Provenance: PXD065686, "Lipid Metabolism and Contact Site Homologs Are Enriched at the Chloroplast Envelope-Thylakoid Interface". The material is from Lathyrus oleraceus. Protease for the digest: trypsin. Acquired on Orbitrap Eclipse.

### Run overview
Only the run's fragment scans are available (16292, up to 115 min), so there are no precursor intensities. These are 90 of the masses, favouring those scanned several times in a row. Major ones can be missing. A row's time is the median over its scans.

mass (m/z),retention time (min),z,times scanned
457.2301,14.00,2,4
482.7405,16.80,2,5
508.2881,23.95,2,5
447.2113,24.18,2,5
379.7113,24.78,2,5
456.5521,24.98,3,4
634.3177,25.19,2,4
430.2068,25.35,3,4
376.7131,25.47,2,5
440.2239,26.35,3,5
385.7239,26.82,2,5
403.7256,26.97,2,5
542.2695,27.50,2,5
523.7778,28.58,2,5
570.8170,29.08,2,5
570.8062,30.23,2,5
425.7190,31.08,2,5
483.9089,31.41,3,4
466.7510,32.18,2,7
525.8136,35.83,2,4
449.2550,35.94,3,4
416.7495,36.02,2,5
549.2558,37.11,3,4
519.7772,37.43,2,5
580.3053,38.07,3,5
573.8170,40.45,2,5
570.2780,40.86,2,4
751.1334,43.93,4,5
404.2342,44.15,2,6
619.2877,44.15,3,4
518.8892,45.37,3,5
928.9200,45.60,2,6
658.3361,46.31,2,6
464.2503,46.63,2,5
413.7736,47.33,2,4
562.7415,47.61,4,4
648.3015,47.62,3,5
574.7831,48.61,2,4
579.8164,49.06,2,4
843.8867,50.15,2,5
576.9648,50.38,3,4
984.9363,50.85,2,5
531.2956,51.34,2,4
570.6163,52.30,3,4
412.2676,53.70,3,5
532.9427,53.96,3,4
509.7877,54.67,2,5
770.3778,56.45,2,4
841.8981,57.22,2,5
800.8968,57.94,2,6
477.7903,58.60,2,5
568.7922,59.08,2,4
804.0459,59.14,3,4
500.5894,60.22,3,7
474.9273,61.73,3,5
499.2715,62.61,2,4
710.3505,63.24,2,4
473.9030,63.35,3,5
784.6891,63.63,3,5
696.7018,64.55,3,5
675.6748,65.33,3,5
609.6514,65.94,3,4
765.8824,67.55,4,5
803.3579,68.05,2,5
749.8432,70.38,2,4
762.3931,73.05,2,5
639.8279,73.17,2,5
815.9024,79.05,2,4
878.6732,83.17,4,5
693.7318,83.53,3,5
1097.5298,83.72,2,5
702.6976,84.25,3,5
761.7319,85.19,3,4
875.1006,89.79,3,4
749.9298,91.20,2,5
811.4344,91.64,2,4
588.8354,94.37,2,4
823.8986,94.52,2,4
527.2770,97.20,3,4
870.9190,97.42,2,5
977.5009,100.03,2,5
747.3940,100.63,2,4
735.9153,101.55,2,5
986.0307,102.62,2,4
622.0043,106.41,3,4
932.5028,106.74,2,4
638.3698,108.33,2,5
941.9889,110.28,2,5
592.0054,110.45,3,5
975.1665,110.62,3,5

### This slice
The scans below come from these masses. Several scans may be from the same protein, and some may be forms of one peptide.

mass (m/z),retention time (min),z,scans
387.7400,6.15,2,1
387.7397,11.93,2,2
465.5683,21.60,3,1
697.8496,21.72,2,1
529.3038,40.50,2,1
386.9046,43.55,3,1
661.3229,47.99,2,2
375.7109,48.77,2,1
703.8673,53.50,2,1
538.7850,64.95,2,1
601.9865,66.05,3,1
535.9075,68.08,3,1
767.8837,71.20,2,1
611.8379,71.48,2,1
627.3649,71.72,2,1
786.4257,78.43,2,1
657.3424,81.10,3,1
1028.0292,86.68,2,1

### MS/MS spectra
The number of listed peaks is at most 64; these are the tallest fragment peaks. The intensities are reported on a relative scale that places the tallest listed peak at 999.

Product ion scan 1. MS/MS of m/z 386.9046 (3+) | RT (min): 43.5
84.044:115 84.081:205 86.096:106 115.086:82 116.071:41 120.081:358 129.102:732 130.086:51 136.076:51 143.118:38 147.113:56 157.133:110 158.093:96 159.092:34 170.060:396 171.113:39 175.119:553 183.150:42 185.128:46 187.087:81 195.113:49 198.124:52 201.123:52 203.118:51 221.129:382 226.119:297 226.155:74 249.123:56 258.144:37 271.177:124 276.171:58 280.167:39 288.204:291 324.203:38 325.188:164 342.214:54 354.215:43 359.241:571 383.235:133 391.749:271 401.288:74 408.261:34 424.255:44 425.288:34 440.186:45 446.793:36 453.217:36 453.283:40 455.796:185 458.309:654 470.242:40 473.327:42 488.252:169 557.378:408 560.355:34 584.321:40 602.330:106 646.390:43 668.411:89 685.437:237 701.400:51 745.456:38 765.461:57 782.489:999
What each peak is:
m/z 175.119: y1 +R
m/z 288.204: y2 +L
m/z 359.241: y3 +A
m/z 458.309: y4 +V
m/z 557.378: y5 +V
m/z 685.437: y6 +Q
m/z 782.489: y7 +P
m/z 391.749: y7 2+
m/z 455.796: y8 2+ +K
m/z 249.123: b2 +TF
m/z 602.330: b5 +KPQ
m/z 701.400: b6 +V
m/z 158.093: y1-NH3
m/z 271.177: y2-NH3
m/z 342.214: y3-NH3
m/z 668.411: y6-NH3
m/z 765.461: y7-NH3
m/z 383.235: y7-NH3 2+
m/z 584.321: b5-H2O
m/z 221.129: a2
m/z 143.118: int. VA-CO
m/z 157.133: int. AL-CO
m/z 171.113: int. VA
m/z 185.128: int. AL
m/z 198.124: int. PQ-CO
m/z 226.119: int. PQ
m/z 226.155: int. KP
m/z 276.171: int. FK
m/z 325.188: int. PQV
m/z 354.215: int. KPQ
m/z 424.255: int. PQVV
m/z 453.283: int. KPQV
m/z 84.044: Q-NH3 immonium
m/z 84.081: K-NH3 immonium
m/z 86.096: L/I immonium
m/z 120.081: F immonium
Sequences that fit:
* TFKPQVVALR (99%)
From: 1-deoxy-D-xylulose-5-phosphate reductoisomerase (KIW84_046107, A0A9D4XM75)

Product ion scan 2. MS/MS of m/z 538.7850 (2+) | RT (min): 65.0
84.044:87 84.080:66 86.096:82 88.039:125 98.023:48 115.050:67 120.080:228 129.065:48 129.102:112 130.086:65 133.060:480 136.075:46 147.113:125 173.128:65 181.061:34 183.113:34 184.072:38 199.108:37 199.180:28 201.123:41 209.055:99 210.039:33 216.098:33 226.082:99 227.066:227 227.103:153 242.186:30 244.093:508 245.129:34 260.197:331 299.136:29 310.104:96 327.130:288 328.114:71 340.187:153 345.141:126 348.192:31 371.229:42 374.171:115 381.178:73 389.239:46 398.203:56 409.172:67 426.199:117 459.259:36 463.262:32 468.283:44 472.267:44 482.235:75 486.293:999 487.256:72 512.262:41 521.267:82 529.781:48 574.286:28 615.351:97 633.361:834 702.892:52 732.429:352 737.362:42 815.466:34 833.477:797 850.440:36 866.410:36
What each peak is:
m/z 147.113: y1 +K
m/z 260.197: y2 +L
m/z 389.239: y3 +E
m/z 486.293: y4 +P
m/z 633.361: y5 +F
m/z 732.429: y6 +V
m/z 833.477: y7 +T
m/z 244.093: b2 +DQ
m/z 345.141: b3 +T
m/z 129.102: y1-H2O
m/z 130.086: y1-NH3
m/z 242.186: y2-H2O
m/z 371.229: y3-H2O
m/z 468.283: y4-H2O
m/z 615.351: y5-H2O
m/z 815.466: y7-H2O
m/z 472.267: y8-H2O 2+
m/z 226.082: b2-H2O
m/z 227.066: b2-NH3
m/z 327.130: b3-H2O
m/z 328.114: b3-NH3
m/z 426.199: b4-H2O
m/z 88.039: a1
m/z 216.098: a2
m/z 529.781: prec-H2O 2+
m/z 173.128: int. TV-CO
m/z 183.113: int. TV-H2O
m/z 199.108: int. PE-CO
m/z 201.123: int. TV
m/z 227.103: int. PE
m/z 245.129: int. FP
m/z 340.187: int. PEL
m/z 348.192: int. TVF
m/z 374.171: int. FPE
m/z 487.256: int. FPEL
m/z 84.044: E-H2O immonium
m/z 84.080: K-NH3 immonium
m/z 86.096: L/I immonium
m/z 120.080: F immonium
Sequences that fit:
* DQTVFPELK (99%)
From: Large ribosomal subunit protein uL5c (KIW84_033537, A0A9D4XXV9)

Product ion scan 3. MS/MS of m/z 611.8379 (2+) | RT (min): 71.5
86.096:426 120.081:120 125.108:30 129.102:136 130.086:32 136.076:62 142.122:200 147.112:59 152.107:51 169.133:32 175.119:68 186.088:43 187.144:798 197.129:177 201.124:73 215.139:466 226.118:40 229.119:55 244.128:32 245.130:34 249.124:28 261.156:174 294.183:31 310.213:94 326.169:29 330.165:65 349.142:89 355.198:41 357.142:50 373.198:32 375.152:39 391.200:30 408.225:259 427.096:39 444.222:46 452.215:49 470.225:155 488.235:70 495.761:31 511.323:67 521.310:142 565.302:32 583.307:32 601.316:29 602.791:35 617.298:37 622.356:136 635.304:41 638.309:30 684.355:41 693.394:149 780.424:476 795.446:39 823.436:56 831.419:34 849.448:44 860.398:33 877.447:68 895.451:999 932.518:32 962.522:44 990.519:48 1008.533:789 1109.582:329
What each peak is:
m/z 147.112: y1 +K
m/z 261.156: y2 +N
m/z 408.225: y3 +F
m/z 521.310: y4 +L
m/z 622.356: y5 +T
m/z 693.394: y6 +A
m/z 780.424: y7 +S
m/z 895.451: y8 +D
m/z 1008.533: y9 +I
m/z 1109.582: y10 +T
m/z 215.139: b2 +IT
m/z 601.316: b6
m/z 962.522: b9 +TLF
m/z 129.102: y1-H2O
m/z 130.086: y1-NH3
m/z 244.128: y2-NH3
m/z 391.200: y3-NH3
m/z 877.447: y8-H2O
m/z 990.519: y9-H2O
m/z 495.761: y9-H2O 2+
m/z 197.129: b2-H2O
m/z 310.213: b3-H2O
m/z 583.307: b6-H2O
m/z 684.355: b7-H2O
m/z 187.144: a2
m/z 201.124: int. ID-CO
m/z 229.119: int. ID
m/z 330.165: int. TID
m/z 375.152: int. DSAT
m/z 86.096: L/I immonium
m/z 120.081: F immonium
Sequences that fit:
* ITIDSATLFNK (99%)
From: 1-deoxy-D-xylulose-5-phosphate reductoisomerase (KIW84_046107, A0A9D4XM75)

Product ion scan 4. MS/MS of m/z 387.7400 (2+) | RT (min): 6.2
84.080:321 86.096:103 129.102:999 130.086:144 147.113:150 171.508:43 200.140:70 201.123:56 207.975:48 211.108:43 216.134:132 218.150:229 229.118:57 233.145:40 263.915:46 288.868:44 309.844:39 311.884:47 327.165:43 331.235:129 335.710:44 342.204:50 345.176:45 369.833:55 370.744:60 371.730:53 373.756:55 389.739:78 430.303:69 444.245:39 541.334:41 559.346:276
What each peak is:
m/z 147.113: y1 +K
m/z 218.150: y2 +A
m/z 331.235: y3 +I
m/z 430.303: y4 +V
m/z 559.346: y5 +E
m/z 216.134: b2 +SK
m/z 345.176: b3 +E
m/z 444.245: b4 +V
m/z 129.102: y1-H2O
m/z 130.086: y1-NH3
m/z 200.140: y2-H2O
m/z 201.123: y2-NH3
m/z 541.334: y5-H2O
m/z 335.710: y6-NH3 2+
m/z 327.165: b3-H2O
m/z 211.108: int. EV-H2O
m/z 229.118: int. EV
m/z 342.204: int. EVI
m/z 84.080: K-NH3 immonium
m/z 86.096: L/I immonium
Sequences that fit:
* SKEVIAK (99%)
From: ATP-dependent Clp protease proteolytic subunit (KIW84_065795, A0A9D5AAQ2)

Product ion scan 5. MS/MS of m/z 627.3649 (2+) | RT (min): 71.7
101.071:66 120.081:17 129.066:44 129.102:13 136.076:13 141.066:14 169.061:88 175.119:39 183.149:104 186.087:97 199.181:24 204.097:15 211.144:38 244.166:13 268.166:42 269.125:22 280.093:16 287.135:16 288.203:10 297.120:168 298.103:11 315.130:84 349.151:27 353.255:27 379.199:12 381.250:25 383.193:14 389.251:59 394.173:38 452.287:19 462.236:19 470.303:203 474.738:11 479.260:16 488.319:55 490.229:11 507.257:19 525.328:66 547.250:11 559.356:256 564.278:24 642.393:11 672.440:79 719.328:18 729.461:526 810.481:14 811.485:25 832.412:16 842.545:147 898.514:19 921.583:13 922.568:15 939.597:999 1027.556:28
What each peak is:
m/z 175.119: y1 +R
m/z 288.203: y2 +L
m/z 389.251: y3 +T
m/z 488.319: y4 +V
m/z 559.356: y5 +A
m/z 672.440: y6 +I
m/z 729.461: y7 +G
m/z 842.545: y8 +L
m/z 939.597: y9 +P
m/z 470.303: y9 2+
m/z 315.130: b3 +EGQ
m/z 921.583: y9-H2O
m/z 922.568: y9-NH3
m/z 525.328: y10-H2O 2+
m/z 169.061: b2-H2O
m/z 297.120: b3-H2O
m/z 298.103: b3-NH3
m/z 394.173: b4-H2O
m/z 507.257: b5-H2O
m/z 564.278: b6-H2O
m/z 287.135: a3
m/z 183.149: int. PL-CO
m/z 186.087: int. GQ
m/z 211.144: int. PL
m/z 268.166: int. PLG
m/z 381.250: int. PLGI
m/z 452.287: int. PLGIA
m/z 101.071: Q immonium
Sequences that fit:
* EGQPLGIAVTLR (99%)
From: Large ribosomal subunit protein uL5c (KIW84_033537, A0A9D4XXV9)

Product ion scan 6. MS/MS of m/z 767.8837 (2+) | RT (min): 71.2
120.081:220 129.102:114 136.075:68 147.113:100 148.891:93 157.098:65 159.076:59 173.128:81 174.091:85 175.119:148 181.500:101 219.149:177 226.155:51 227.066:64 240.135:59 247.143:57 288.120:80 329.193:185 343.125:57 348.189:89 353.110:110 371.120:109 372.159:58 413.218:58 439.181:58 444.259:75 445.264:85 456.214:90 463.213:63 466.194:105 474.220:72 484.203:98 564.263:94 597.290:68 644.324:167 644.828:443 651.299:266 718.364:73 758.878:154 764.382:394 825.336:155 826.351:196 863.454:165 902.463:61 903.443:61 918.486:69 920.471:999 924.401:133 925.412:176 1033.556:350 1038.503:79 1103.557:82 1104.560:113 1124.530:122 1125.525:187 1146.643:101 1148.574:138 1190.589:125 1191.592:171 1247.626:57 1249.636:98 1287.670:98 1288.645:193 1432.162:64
What each peak is:
m/z 147.113: y1 +K
m/z 348.189: y3 +NS
m/z 463.213: y4 +D
m/z 564.263: y5 +T
m/z 651.299: y6 +S
m/z 764.382: y7 +L
m/z 863.454: y8 +V
m/z 920.471: y9 +G
m/z 1033.556: y10 +I
m/z 1146.643: y11 +L
m/z 129.102: y1-H2O
m/z 902.463: y9-H2O
m/z 903.443: y9-NH3
m/z 227.066: b2-H2O
m/z 371.120: b4-H2O
m/z 484.203: b5-H2O
m/z 597.290: b6-H2O
m/z 758.878: prec-H2O 2+
Sequences that fit:
* EDGSLIGVLSTDNSK (99%)
From: Carbamoyl phosphate synthase small chain, chloroplastic (KIW84_052040, A0A9D4WP14)

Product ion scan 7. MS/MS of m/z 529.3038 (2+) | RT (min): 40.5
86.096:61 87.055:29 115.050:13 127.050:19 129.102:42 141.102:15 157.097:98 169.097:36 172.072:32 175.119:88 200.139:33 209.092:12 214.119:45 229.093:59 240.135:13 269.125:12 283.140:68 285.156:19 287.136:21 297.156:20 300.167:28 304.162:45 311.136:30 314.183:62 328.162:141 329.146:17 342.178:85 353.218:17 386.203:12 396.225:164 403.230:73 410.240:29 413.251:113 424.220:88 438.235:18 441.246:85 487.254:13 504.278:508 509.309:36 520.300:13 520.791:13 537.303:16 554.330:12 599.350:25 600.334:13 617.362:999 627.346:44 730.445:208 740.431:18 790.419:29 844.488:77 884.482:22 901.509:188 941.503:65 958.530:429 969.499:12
What each peak is:
m/z 175.119: y1 +R
m/z 304.162: y2 +E
m/z 403.230: y3 +V
m/z 504.278: y4 +T
m/z 617.362: y5 +I
m/z 730.445: y6 +I
m/z 844.488: y7 +N
m/z 901.509: y8 +G
m/z 958.530: y9 +G
m/z 157.097: b2 +VG
m/z 214.119: b3 +G
m/z 328.162: b4 +N
m/z 441.246: b5 +I
m/z 554.330: b6 +I
m/z 287.136: y2-NH3
m/z 386.203: y3-NH3
m/z 487.254: y4-NH3
m/z 599.350: y5-H2O
m/z 600.334: y5-NH3
m/z 884.482: y8-NH3
m/z 941.503: y9-NH3
m/z 311.136: b4-NH3
m/z 424.220: b5-NH3
m/z 537.303: b6-NH3
m/z 129.102: a2
m/z 300.167: a4
m/z 413.251: a5
m/z 520.300: prec-H2O 2+
m/z 520.791: prec-NH3 2+
m/z 115.050: int. GG
m/z 172.072: int. GN
m/z 229.093: int. GGN
m/z 285.156: int. GNI
m/z 342.178: int. GGNI
m/z 86.096: L/I immonium
m/z 87.055: N immonium
Sequences that fit:
* VGGNIITVER (99%)
From: Protoporphyrinogen oxidase (KIW84_064321, A0A9D5A5Z7)

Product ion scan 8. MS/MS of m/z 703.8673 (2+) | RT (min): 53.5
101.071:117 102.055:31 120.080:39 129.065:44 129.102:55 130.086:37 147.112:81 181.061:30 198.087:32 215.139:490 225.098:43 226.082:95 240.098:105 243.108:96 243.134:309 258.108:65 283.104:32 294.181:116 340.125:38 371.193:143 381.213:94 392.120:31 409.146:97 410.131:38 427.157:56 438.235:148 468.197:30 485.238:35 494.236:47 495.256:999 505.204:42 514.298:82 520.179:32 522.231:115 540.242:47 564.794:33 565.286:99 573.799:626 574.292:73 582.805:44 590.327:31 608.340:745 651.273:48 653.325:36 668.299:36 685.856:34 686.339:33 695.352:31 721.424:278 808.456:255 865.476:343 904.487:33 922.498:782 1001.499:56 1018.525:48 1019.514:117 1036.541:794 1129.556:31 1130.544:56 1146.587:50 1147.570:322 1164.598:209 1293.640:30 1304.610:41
What each peak is:
m/z 147.112: y1 +K
m/z 294.181: y2 +F
m/z 381.213: y3 +S
m/z 438.235: y4 +G
m/z 495.256: y5 +G
m/z 608.340: y6 +I
m/z 721.424: y7 +I
m/z 808.456: y8 +S
m/z 865.476: y9 +G
m/z 922.498: y10 +G
m/z 1036.541: y11 +N
m/z 1164.598: y12 +Q
m/z 582.805: y12 2+
m/z 1293.640: y13 +E
m/z 243.134: b2 +LE
m/z 371.193: b3 +Q
m/z 485.238: b4 +N
m/z 129.102: y1-H2O
m/z 130.086: y1-NH3
m/z 590.327: y6-H2O
m/z 904.487: y10-H2O
m/z 1018.525: y11-H2O
m/z 1019.514: y11-NH3
m/z 1146.587: y12-H2O
m/z 1147.570: y12-NH3
m/z 573.799: y12-H2O 2+
m/z 574.292: y12-NH3 2+
m/z 668.299: b7-H2O
m/z 215.139: a2
m/z 695.352: prec-NH3 2+
m/z 240.098: int. EQ-H2O
m/z 243.108: int. QN
m/z 258.108: int. EQ
m/z 101.071: Q immonium
m/z 102.055: E immonium
m/z 120.080: F immonium
Sequences that fit:
* LEQNGGSIIGGSFK (99%)
From: Protoporphyrinogen oxidase (KIW84_064321, A0A9D5A5Z7)

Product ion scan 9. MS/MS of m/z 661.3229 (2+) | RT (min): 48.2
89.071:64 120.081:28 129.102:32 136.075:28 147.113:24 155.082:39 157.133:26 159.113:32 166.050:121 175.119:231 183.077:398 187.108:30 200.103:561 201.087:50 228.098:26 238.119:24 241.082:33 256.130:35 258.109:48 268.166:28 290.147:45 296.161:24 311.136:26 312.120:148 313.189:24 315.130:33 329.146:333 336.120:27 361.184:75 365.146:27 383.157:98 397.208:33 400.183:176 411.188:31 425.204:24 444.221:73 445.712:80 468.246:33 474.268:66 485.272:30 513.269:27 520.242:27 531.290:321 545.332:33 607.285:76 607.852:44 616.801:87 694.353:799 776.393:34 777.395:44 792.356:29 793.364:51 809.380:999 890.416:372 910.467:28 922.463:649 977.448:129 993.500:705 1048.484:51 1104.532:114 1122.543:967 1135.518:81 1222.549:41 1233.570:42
What each peak is:
m/z 175.119: y1 +R
m/z 290.147: y2 +D
m/z 361.184: y3 +A
m/z 474.268: y4 +L
m/z 531.290: y5 +G
m/z 694.353: y6 +Y
m/z 809.380: y7 +D
m/z 922.463: y8 +I
m/z 993.500: y9 +A
m/z 1122.543: y10 +E
m/z 200.103: b2 +AQ
m/z 329.146: b3 +E
m/z 400.183: b4 +A
m/z 513.269: b5 +I
m/z 792.356: y7-NH3
m/z 1104.532: y10-H2O
m/z 1233.570: y11-NH3
m/z 616.801: y11-H2O 2+
m/z 183.077: b2-NH3
m/z 311.136: b3-H2O
m/z 312.120: b3-NH3
m/z 383.157: b4-NH3
m/z 485.272: a5
m/z 201.087: int. EA
m/z 258.109: int. QE
m/z 336.120: int. DYG
m/z 136.075: Y immonium
Sequences that fit:
* AQEAIDYGLADR (99%)
From: ATP-dependent Clp protease proteolytic subunit (KIW84_065795, A0A9D5AAQ2)

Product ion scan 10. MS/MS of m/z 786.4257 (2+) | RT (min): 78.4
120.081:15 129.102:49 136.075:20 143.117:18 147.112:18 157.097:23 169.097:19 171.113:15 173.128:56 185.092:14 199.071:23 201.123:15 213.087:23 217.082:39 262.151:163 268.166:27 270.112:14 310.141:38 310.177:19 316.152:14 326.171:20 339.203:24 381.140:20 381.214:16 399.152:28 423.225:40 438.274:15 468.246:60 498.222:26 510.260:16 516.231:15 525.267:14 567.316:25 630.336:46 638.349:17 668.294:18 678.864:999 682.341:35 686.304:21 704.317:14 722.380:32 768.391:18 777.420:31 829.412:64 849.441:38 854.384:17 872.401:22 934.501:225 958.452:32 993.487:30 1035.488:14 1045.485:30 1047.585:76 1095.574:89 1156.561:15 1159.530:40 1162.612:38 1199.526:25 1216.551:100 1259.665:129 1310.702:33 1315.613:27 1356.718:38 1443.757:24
What each peak is:
m/z 262.151: y2 +SR
m/z 934.501: y8
m/z 1047.585: y9 +L
m/z 1162.612: y10 +D
m/z 1259.665: y11 +P
m/z 630.336: y11 2+
m/z 1356.718: y12 +P
m/z 678.864: y12 2+
m/z 1443.757: y13 +S
m/z 722.380: y13 2+
m/z 525.267: b5
m/z 638.349: b6 +L
m/z 1310.702: b12
m/z 777.420: prec-H2O 2+
m/z 157.097: int. SP-CO
m/z 185.092: int. SP
m/z 213.087: int. PD
m/z 310.141: int. PPD
m/z 316.152: int. LDS
m/z 326.171: int. PDL
m/z 423.225: int. PPDL
m/z 510.260: int. PDLPS
m/z 120.081: F immonium
Sequences that fit:
* KSPPDLPSFLLDSR (99%)
From: ATP-dependent Clp protease proteolytic subunit (KIW84_065795, A0A9D5AAQ2)

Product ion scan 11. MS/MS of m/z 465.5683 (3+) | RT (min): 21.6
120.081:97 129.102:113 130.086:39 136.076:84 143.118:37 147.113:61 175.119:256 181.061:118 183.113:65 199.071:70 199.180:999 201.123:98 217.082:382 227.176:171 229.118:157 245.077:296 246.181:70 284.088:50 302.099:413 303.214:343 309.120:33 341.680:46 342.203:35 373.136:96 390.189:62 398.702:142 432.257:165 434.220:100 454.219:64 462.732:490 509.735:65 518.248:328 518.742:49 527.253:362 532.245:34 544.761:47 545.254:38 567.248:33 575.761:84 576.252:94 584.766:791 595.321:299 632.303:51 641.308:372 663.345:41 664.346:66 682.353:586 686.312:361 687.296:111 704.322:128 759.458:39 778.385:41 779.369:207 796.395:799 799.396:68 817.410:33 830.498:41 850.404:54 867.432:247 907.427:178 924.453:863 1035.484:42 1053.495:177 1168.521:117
What each peak is:
m/z 175.119: y1 +R
m/z 303.214: y2 +K
m/z 432.257: y3 +E
m/z 595.321: y4 +Y
m/z 682.353: y5 +S
m/z 341.680: y5 2+
m/z 796.395: y6 +N
m/z 398.702: y6 2+
m/z 867.432: y7 +A
m/z 434.220: y7 2+
m/z 924.453: y8 +G
m/z 462.732: y8 2+
m/z 1053.495: y9 +E
m/z 527.253: y9 2+
m/z 1168.521: y10 +D
m/z 584.766: y10 2+
m/z 641.308: y11 2+ +L
m/z 227.176: b2 +IL
m/z 342.203: b3 +D
m/z 664.346: y5-H2O
m/z 778.385: y6-H2O
m/z 779.369: y6-NH3
m/z 390.189: y6-NH3 2+
m/z 850.404: y7-NH3
m/z 907.427: y8-NH3
m/z 454.219: y8-NH3 2+
m/z 1035.484: y9-H2O
m/z 518.248: y9-H2O 2+
m/z 518.742: y9-NH3 2+
m/z 575.761: y10-H2O 2+
m/z 576.252: y10-NH3 2+
m/z 632.303: y11-H2O 2+
m/z 199.180: a2
m/z 201.123: int. LD-CO
m/z 217.082: int. DE-CO
m/z 229.118: int. LD
m/z 245.077: int. DE
m/z 284.088: int. DEG-H2O
m/z 302.099: int. DEG
m/z 373.136: int. DEGA
m/z 136.076: Y immonium
Sequences that fit:
* ILDEGANSYEKR (99%)
From: ATP-dependent Clp protease proteolytic subunit (KIW84_065795, A0A9D5AAQ2)

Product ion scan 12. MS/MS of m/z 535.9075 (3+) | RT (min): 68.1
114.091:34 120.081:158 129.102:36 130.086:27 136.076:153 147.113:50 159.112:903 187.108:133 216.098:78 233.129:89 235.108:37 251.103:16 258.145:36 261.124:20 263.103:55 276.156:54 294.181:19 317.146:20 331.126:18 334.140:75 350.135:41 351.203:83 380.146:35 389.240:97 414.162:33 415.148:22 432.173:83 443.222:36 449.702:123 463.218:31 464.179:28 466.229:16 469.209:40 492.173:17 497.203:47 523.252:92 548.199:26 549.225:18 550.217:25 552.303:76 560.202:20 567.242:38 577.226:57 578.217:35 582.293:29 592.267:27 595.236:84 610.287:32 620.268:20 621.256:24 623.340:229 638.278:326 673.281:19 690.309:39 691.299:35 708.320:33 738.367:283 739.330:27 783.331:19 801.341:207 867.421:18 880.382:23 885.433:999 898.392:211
What each peak is: no ion series assigned
Sequences that fit: unidentified

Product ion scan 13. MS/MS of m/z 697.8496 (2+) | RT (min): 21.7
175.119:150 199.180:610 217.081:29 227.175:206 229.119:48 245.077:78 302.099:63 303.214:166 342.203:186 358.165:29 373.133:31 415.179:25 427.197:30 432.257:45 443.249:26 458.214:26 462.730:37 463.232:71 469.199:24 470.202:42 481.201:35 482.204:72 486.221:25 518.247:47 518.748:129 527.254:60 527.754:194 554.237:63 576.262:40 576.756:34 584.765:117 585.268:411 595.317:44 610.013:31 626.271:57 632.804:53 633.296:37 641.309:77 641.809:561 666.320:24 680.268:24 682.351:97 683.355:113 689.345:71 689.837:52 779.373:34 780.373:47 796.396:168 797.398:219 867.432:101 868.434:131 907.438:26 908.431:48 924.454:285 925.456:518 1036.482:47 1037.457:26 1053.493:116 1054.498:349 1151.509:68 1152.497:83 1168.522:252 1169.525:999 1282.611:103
The same neutral mass as scan 11, at another charge and at about the same time. Recurring here: scan 11's y7, y8, y8 2+, y9, y9 2+, y10, y10 2+ and y11 2+.
What each peak is:
m/z 175.119: y1 +R
m/z 303.214: y2 +K
m/z 432.257: y3 +E
m/z 595.317: y4 +Y
m/z 682.351: y5 +S
m/z 796.396: y6 +N
m/z 867.432: y7 +A
m/z 924.454: y8 +G
m/z 462.730: y8 2+
m/z 1053.493: y9 +E
m/z 527.254: y9 2+
m/z 1168.522: y10 +D
m/z 584.765: y10 2+
m/z 641.309: y11 2+ +L
m/z 227.175: b2 +IL
m/z 342.203: b3 +D
m/z 779.373: y6-NH3
m/z 518.247: y9-H2O 2+
m/z 199.180: a2
m/z 217.081: int. DE-CO
m/z 229.119: int. LD
m/z 245.077: int. DE
m/z 302.099: int. DEG
m/z 373.133: int. DEGA
m/z 415.179: int. LDEG
Sequences that fit:
* ILDEGANSYEKR (99%)
From: ATP-dependent Clp protease proteolytic subunit (KIW84_065795, A0A9D5AAQ2)

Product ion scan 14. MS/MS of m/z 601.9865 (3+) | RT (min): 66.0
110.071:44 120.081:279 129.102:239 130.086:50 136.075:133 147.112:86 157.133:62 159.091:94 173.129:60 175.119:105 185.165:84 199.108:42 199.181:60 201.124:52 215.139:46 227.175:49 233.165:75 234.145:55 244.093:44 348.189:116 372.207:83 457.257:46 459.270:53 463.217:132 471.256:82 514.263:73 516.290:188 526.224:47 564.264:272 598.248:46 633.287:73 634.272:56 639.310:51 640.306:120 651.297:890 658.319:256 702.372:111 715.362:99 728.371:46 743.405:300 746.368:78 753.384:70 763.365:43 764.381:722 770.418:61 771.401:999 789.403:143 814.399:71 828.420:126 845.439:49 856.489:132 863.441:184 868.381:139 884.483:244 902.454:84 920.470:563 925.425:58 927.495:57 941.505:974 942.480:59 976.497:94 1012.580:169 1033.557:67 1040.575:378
Compared with scan 6, the neutral mass is about 269.18 Da heavier. Shared peaks include that scan's y3, y4, y5, y6, y7, y8, y9 and y10.
What each peak is:
m/z 147.112: y1 +K
m/z 234.145: y2 +S
m/z 348.189: y3 +N
m/z 463.217: y4 +D
m/z 564.264: y5 +T
m/z 651.297: y6 +S
m/z 764.381: y7 +L
m/z 863.441: y8 +V
m/z 920.470: y9 +G
m/z 1033.557: y10 +I
m/z 514.263: b4
m/z 658.319: b6 +GS
m/z 771.401: b7 +L
m/z 884.483: b8 +I
m/z 941.505: b9 +G
m/z 471.256: b9 2+
m/z 1040.575: b10 +V
m/z 129.102: y1-H2O
m/z 130.086: y1-NH3
m/z 633.287: y6-H2O
m/z 634.272: y6-NH3
m/z 746.368: y7-H2O
m/z 845.439: y8-H2O
m/z 902.454: y9-H2O
m/z 640.306: b6-H2O
m/z 753.384: b7-H2O
m/z 743.405: a7
m/z 856.489: a8
m/z 1012.580: a10
m/z 173.129: int. SL-CO
m/z 199.181: int. LI-CO
m/z 201.124: int. SL
m/z 227.175: int. LI
Sequences that fit:
* LREDGSLIGVLSTDNSK (99%)
From: Carbamoyl phosphate synthase small chain, chloroplastic (KIW84_052040, A0A9D4WP14)

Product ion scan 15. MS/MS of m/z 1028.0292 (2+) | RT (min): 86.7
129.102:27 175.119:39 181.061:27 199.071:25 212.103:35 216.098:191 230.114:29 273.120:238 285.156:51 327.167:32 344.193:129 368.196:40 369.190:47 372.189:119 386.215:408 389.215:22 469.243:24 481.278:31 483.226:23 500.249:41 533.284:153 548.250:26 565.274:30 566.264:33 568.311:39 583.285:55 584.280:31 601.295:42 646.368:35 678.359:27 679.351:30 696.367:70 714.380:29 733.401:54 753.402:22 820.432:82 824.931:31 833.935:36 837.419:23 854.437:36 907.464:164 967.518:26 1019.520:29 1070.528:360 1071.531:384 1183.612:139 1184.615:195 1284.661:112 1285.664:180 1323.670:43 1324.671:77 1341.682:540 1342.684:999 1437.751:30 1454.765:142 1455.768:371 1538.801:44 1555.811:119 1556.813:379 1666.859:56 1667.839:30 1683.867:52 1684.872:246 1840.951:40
What each peak is:
m/z 175.119: y1 +R
m/z 386.215: y3 +PN
m/z 533.284: y4 +F
m/z 646.368: y5 +L
m/z 733.401: y6 +S
m/z 820.432: y7 +S
m/z 907.464: y8 +S
m/z 1070.528: y9 +Y
m/z 1183.612: y10 +I
m/z 1284.661: y11 +T
m/z 1341.682: y12 +G
m/z 1454.765: y13 +L
m/z 1555.811: y14 +T
m/z 1683.867: y15 +Q
m/z 216.098: b2 +SQ
m/z 273.120: b3 +G
m/z 372.189: b4 +V
m/z 500.249: b5 +Q
m/z 601.295: b6 +T
m/z 714.380: b7 +L
m/z 369.190: y3-NH3
m/z 1323.670: y12-H2O
m/z 1437.751: y13-NH3
m/z 1666.859: y15-NH3
m/z 199.071: b2-NH3
m/z 583.285: b6-H2O
m/z 696.367: b7-H2O
m/z 854.437: b9-H2O
m/z 967.518: b10-H2O
m/z 344.193: a4
m/z 1019.520: prec-NH3 2+
m/z 212.103: int. PN
m/z 230.114: int. QT
m/z 285.156: int. QGV
m/z 1071.531: y9 13C
m/z 1184.615: y10 13C
Sequences that fit:
* SQGVQTLGTIYSSSLFPNR (99%)
From: Protoporphyrinogen oxidase (KIW84_064321, A0A9D5A5Z7)

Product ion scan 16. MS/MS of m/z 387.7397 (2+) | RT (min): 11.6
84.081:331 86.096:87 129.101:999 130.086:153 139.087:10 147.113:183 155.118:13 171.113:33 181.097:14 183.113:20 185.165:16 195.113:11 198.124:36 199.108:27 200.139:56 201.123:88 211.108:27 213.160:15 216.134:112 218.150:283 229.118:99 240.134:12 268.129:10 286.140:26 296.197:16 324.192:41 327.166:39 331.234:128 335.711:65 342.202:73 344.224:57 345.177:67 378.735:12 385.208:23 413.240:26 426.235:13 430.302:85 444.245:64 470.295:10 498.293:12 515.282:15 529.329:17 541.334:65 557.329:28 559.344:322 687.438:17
The same precursor as scan 4, but 5 min later. Recurring here: scan 4's b2, b3, b4, y1, y2, y3, y4 and y5.
What each peak is:
m/z 147.113: y1 +K
m/z 218.150: y2 +A
m/z 331.234: y3 +I
m/z 430.302: y4 +V
m/z 559.344: y5 +E
m/z 687.438: y6 +K
m/z 344.224: y6 2+
m/z 216.134: b2 +SK
m/z 345.177: b3 +E
m/z 444.245: b4 +V
m/z 557.329: b5 +I
m/z 129.101: y1-H2O
m/z 130.086: y1-NH3
m/z 200.139: y2-H2O
m/z 201.123: y2-NH3
m/z 541.334: y5-H2O
m/z 335.711: y6-NH3 2+
m/z 198.124: b2-H2O
m/z 199.108: b2-NH3
m/z 327.166: b3-H2O
m/z 426.235: b4-H2O
m/z 378.735: prec-H2O 2+
m/z 185.165: int. VI-CO
m/z 211.108: int. EV-H2O
m/z 213.160: int. VI
m/z 229.118: int. EV
m/z 324.192: int. EVI-H2O
m/z 342.202: int. EVI
m/z 413.240: int. EVIA
m/z 470.295: int. KEVI
m/z 84.081: K-NH3 immonium
m/z 86.096: L/I immonium
Sequences that fit:
* SKEVIAK (99%)
From: ATP-dependent Clp protease proteolytic subunit (KIW84_065795, A0A9D5AAQ2)

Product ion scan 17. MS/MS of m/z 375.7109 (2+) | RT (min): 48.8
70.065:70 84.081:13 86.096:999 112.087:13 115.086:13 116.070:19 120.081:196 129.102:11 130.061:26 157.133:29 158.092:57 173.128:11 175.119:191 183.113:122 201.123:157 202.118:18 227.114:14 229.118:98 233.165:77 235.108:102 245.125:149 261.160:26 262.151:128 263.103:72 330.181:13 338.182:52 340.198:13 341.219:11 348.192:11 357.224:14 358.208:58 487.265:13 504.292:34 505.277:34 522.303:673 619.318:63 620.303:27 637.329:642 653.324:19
What each peak is: no ion series assigned
Sequences that fit: no confident match

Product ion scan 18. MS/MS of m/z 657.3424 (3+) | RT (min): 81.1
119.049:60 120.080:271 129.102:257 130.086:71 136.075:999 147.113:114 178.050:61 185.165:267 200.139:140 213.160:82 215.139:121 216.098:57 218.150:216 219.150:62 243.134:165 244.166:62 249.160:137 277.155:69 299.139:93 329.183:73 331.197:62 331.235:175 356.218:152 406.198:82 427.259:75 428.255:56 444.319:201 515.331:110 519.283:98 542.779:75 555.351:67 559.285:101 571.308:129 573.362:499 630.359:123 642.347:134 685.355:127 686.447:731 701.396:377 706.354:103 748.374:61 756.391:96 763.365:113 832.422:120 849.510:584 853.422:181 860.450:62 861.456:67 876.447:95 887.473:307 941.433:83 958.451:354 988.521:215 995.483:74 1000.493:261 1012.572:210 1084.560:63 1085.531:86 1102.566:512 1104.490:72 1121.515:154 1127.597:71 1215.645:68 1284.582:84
What each peak is:
m/z 147.113: y1 +K
m/z 218.150: y2 +A
m/z 331.235: y3 +L
m/z 444.319: y4 +L
m/z 573.362: y5 +E
m/z 686.447: y6 +I
m/z 849.510: y7 +Y
m/z 1012.572: y8 +Y
m/z 1127.597: y9 +D
m/z 200.139: b2 +AK
m/z 329.183: b3 +E
m/z 571.308: b5 +LE
m/z 642.347: b6 +A
m/z 756.391: b7 +N
m/z 958.451: b9 +SD
m/z 1121.515: b10 +Y
m/z 1284.582: b11 +Y
m/z 129.102: y1-H2O
m/z 130.086: y1-NH3
m/z 555.351: y5-H2O
m/z 277.155: b5-H2O 2+
m/z 1104.490: b10-NH3
m/z 215.139: int. EL-CO
m/z 243.134: int. EL
m/z 356.218: int. IEL
m/z 406.198: int. YIE
m/z 427.259: int. ELLA
m/z 519.283: int. YIEL
m/z 136.075: Y immonium
Sequences that fit:
* AKELEANSDYYIELLAK (99%)
From: ATP-dependent Clp protease proteolytic subunit (KIW84_065795, A0A9D5AAQ2)
Probable second peptide in the scan: GASVFFFPEGTR, 2+, precursor 657.83. Ions: b3 216.098, y5 559.285, y6 706.354, b8 853.422, y8 1000.493

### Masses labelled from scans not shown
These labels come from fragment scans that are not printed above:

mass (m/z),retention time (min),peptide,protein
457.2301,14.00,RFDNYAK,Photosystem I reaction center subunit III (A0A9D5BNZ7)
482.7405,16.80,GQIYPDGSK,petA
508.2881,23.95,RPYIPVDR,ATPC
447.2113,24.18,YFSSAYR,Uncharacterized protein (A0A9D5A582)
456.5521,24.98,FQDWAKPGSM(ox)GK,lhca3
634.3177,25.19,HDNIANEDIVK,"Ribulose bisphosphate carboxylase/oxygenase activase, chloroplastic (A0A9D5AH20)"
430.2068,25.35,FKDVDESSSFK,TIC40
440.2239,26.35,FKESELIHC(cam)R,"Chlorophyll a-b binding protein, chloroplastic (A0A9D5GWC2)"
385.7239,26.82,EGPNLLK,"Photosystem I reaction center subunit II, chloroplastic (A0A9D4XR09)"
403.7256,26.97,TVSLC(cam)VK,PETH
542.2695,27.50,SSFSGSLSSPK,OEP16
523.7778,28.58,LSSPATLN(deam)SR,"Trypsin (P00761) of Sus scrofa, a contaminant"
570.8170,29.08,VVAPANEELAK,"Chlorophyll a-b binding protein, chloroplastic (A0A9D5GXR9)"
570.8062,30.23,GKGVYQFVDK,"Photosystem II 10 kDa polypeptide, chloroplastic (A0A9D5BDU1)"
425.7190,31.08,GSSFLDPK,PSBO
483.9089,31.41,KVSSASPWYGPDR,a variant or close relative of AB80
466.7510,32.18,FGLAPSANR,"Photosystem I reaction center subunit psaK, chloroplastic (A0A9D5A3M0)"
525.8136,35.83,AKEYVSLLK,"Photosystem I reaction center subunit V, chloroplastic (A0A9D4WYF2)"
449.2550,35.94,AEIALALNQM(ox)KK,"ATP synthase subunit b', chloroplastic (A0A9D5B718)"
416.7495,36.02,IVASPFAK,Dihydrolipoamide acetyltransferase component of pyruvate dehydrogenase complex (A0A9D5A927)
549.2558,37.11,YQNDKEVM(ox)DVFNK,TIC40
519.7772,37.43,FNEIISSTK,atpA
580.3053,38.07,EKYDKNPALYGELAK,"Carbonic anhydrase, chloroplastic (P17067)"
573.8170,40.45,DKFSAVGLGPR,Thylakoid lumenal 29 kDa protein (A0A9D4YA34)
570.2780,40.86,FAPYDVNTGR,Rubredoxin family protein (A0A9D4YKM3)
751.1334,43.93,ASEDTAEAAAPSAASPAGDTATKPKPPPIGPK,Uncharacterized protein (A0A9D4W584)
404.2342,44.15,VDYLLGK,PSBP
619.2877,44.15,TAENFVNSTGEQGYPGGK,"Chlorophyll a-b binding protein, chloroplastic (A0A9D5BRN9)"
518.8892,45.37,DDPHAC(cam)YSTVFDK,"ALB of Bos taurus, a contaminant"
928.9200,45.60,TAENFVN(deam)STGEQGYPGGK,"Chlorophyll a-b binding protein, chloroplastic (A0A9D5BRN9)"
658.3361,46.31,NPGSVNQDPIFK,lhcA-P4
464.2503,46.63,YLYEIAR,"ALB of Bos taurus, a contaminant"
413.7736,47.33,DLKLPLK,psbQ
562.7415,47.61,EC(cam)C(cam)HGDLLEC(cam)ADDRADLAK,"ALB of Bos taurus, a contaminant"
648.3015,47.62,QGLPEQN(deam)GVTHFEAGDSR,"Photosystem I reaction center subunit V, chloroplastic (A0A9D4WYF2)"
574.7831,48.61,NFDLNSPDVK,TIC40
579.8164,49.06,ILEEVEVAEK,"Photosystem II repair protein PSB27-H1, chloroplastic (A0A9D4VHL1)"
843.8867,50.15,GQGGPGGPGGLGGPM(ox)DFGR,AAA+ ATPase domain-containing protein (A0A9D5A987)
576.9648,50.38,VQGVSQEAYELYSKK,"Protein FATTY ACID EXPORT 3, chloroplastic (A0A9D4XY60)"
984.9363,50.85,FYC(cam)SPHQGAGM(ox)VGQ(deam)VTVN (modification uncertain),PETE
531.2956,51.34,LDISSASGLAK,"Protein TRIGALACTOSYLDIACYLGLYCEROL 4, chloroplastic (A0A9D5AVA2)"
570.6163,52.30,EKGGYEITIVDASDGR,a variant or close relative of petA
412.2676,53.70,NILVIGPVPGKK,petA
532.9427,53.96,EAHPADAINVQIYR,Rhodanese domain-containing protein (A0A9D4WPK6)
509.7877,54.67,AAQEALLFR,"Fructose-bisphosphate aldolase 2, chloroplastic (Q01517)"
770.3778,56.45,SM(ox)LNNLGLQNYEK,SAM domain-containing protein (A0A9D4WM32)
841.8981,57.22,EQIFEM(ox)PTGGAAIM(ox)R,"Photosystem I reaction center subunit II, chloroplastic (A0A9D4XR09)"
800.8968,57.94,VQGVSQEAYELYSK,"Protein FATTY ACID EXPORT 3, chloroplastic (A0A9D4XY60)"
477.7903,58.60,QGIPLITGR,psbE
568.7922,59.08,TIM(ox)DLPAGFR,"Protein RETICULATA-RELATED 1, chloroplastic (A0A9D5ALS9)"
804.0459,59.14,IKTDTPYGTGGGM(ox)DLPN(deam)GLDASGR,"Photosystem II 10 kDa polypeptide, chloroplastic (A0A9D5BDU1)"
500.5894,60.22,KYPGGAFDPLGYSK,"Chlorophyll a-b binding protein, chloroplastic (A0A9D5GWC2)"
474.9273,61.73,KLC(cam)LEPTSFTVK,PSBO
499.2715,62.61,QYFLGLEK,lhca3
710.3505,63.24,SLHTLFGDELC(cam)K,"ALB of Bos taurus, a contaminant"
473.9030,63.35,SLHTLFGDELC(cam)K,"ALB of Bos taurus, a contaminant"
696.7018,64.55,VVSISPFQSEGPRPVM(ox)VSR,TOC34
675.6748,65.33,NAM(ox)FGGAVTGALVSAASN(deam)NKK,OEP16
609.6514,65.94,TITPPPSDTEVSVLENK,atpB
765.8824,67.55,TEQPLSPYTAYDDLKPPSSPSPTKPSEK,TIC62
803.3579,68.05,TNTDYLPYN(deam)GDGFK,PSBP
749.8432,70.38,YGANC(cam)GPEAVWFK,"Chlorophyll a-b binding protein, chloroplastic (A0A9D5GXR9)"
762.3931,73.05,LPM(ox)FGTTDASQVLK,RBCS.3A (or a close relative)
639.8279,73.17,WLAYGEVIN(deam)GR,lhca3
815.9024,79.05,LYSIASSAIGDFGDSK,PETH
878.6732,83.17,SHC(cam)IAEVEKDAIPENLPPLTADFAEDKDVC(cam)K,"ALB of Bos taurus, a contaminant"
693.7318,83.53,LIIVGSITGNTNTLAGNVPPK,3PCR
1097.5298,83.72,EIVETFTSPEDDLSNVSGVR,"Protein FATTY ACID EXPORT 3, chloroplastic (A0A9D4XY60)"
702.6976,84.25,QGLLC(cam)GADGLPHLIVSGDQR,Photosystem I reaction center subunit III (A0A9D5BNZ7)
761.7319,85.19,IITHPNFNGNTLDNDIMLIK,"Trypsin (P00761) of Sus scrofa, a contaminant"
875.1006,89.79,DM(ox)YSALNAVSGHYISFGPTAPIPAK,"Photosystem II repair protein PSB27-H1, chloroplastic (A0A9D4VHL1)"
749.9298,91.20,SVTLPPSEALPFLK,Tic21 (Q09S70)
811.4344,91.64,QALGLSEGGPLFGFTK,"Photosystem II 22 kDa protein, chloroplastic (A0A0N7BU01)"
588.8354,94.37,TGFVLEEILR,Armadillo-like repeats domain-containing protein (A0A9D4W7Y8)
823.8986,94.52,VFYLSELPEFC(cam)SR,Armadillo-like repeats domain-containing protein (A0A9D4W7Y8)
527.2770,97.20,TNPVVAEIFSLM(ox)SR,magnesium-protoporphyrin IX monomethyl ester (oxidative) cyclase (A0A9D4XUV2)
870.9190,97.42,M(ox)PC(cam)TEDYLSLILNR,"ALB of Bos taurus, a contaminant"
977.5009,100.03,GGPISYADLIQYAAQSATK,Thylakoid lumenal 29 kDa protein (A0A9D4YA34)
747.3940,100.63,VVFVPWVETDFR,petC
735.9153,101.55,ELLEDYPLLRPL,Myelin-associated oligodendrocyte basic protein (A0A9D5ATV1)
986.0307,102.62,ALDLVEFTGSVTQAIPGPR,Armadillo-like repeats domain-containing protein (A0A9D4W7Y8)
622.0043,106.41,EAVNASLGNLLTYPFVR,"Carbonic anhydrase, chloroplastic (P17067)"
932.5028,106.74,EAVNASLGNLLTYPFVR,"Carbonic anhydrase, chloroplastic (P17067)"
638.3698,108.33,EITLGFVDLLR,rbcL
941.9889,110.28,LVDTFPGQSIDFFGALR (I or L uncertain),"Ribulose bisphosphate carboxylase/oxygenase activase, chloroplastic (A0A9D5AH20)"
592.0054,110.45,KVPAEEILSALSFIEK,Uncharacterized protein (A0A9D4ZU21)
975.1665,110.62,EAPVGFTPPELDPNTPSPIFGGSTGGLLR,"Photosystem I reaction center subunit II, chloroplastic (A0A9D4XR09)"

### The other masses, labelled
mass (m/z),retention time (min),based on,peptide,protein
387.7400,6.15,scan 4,SKEVIAK,ATP-dependent Clp protease proteolytic subunit (A0A9D5AAQ2)
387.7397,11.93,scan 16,SKEVIAK,ATP-dependent Clp protease proteolytic subunit (A0A9D5AAQ2)
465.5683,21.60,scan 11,ILDEGANSYEKR,ATP-dependent Clp protease proteolytic subunit (A0A9D5AAQ2)
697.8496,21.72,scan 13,ILDEGANSYEKR,ATP-dependent Clp protease proteolytic subunit (A0A9D5AAQ2)
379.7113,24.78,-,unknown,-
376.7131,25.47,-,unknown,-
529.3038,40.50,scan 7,VGGNIITVER,Protoporphyrinogen oxidase (A0A9D5A5Z7)
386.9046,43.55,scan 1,TFKPQVVALR,1-deoxy-D-xylulose-5-phosphate reductoisomerase (A0A9D4XM75)
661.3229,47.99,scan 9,AQEAIDYGLADR,ATP-dependent Clp protease proteolytic subunit (A0A9D5AAQ2)
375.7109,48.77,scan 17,unknown,-
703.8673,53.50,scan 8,LEQNGGSIIGGSFK,Protoporphyrinogen oxidase (A0A9D5A5Z7)
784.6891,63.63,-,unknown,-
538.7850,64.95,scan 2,DQTVFPELK,Large ribosomal subunit protein uL5c (A0A9D4XXV9)
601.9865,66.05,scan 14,LREDGSLIGVLSTDNSK,"Carbamoyl phosphate synthase small chain, chloroplastic (A0A9D4WP14)"
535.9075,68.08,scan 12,unknown,-
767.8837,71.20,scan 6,EDGSLIGVLSTDNSK,"Carbamoyl phosphate synthase small chain, chloroplastic (A0A9D4WP14)"
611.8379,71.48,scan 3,ITIDSATLFNK,1-deoxy-D-xylulose-5-phosphate reductoisomerase (A0A9D4XM75)
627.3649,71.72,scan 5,EGQPLGIAVTLR,Large ribosomal subunit protein uL5c (A0A9D4XXV9)
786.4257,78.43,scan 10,KSPPDLPSFLLDSR,ATP-dependent Clp protease proteolytic subunit (A0A9D5AAQ2)
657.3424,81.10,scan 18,AKELEANSDYYIELLAK,ATP-dependent Clp protease proteolytic subunit (A0A9D5AAQ2)
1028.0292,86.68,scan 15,SQGVQTLGTIYSSSLFPNR,Protoporphyrinogen oxidase (A0A9D5A5Z7)

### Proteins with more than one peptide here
- Scans 1 and 3: 2 peptides of 1-deoxy-D-xylulose-5-phosphate reductoisomerase (KIW84_046107, A0A9D4XM75). These scans cover residues 122-131 and 282-292 of its 467 residues.
- Scans 2 and 5: 2 peptides of Large ribosomal subunit protein uL5c (KIW84_033537, A0A9D4XXV9). These scans cover residues 144-155 and 197-205 of its 272 residues.
- Scans 4, 9, 10, 11, 13, 16 and 18: 5 peptides of ATP-dependent Clp protease proteolytic subunit (KIW84_065795, A0A9D5AAQ2). These scans cover residues 147-160, 282-298, 303-309 and 319-342 of its 368 residues.
- Scans 6 and 14: 2 peptides of Carbamoyl phosphate synthase small chain, chloroplastic (KIW84_052040, A0A9D4WP14). These scans cover residues 165-181 of its 431 residues.
- Scans 7, 8 and 15: 3 peptides of Protoporphyrinogen oxidase (KIW84_064321, A0A9D5A5Z7). These scans cover residues 103-112, 246-259 and 405-423 of its 550 residues.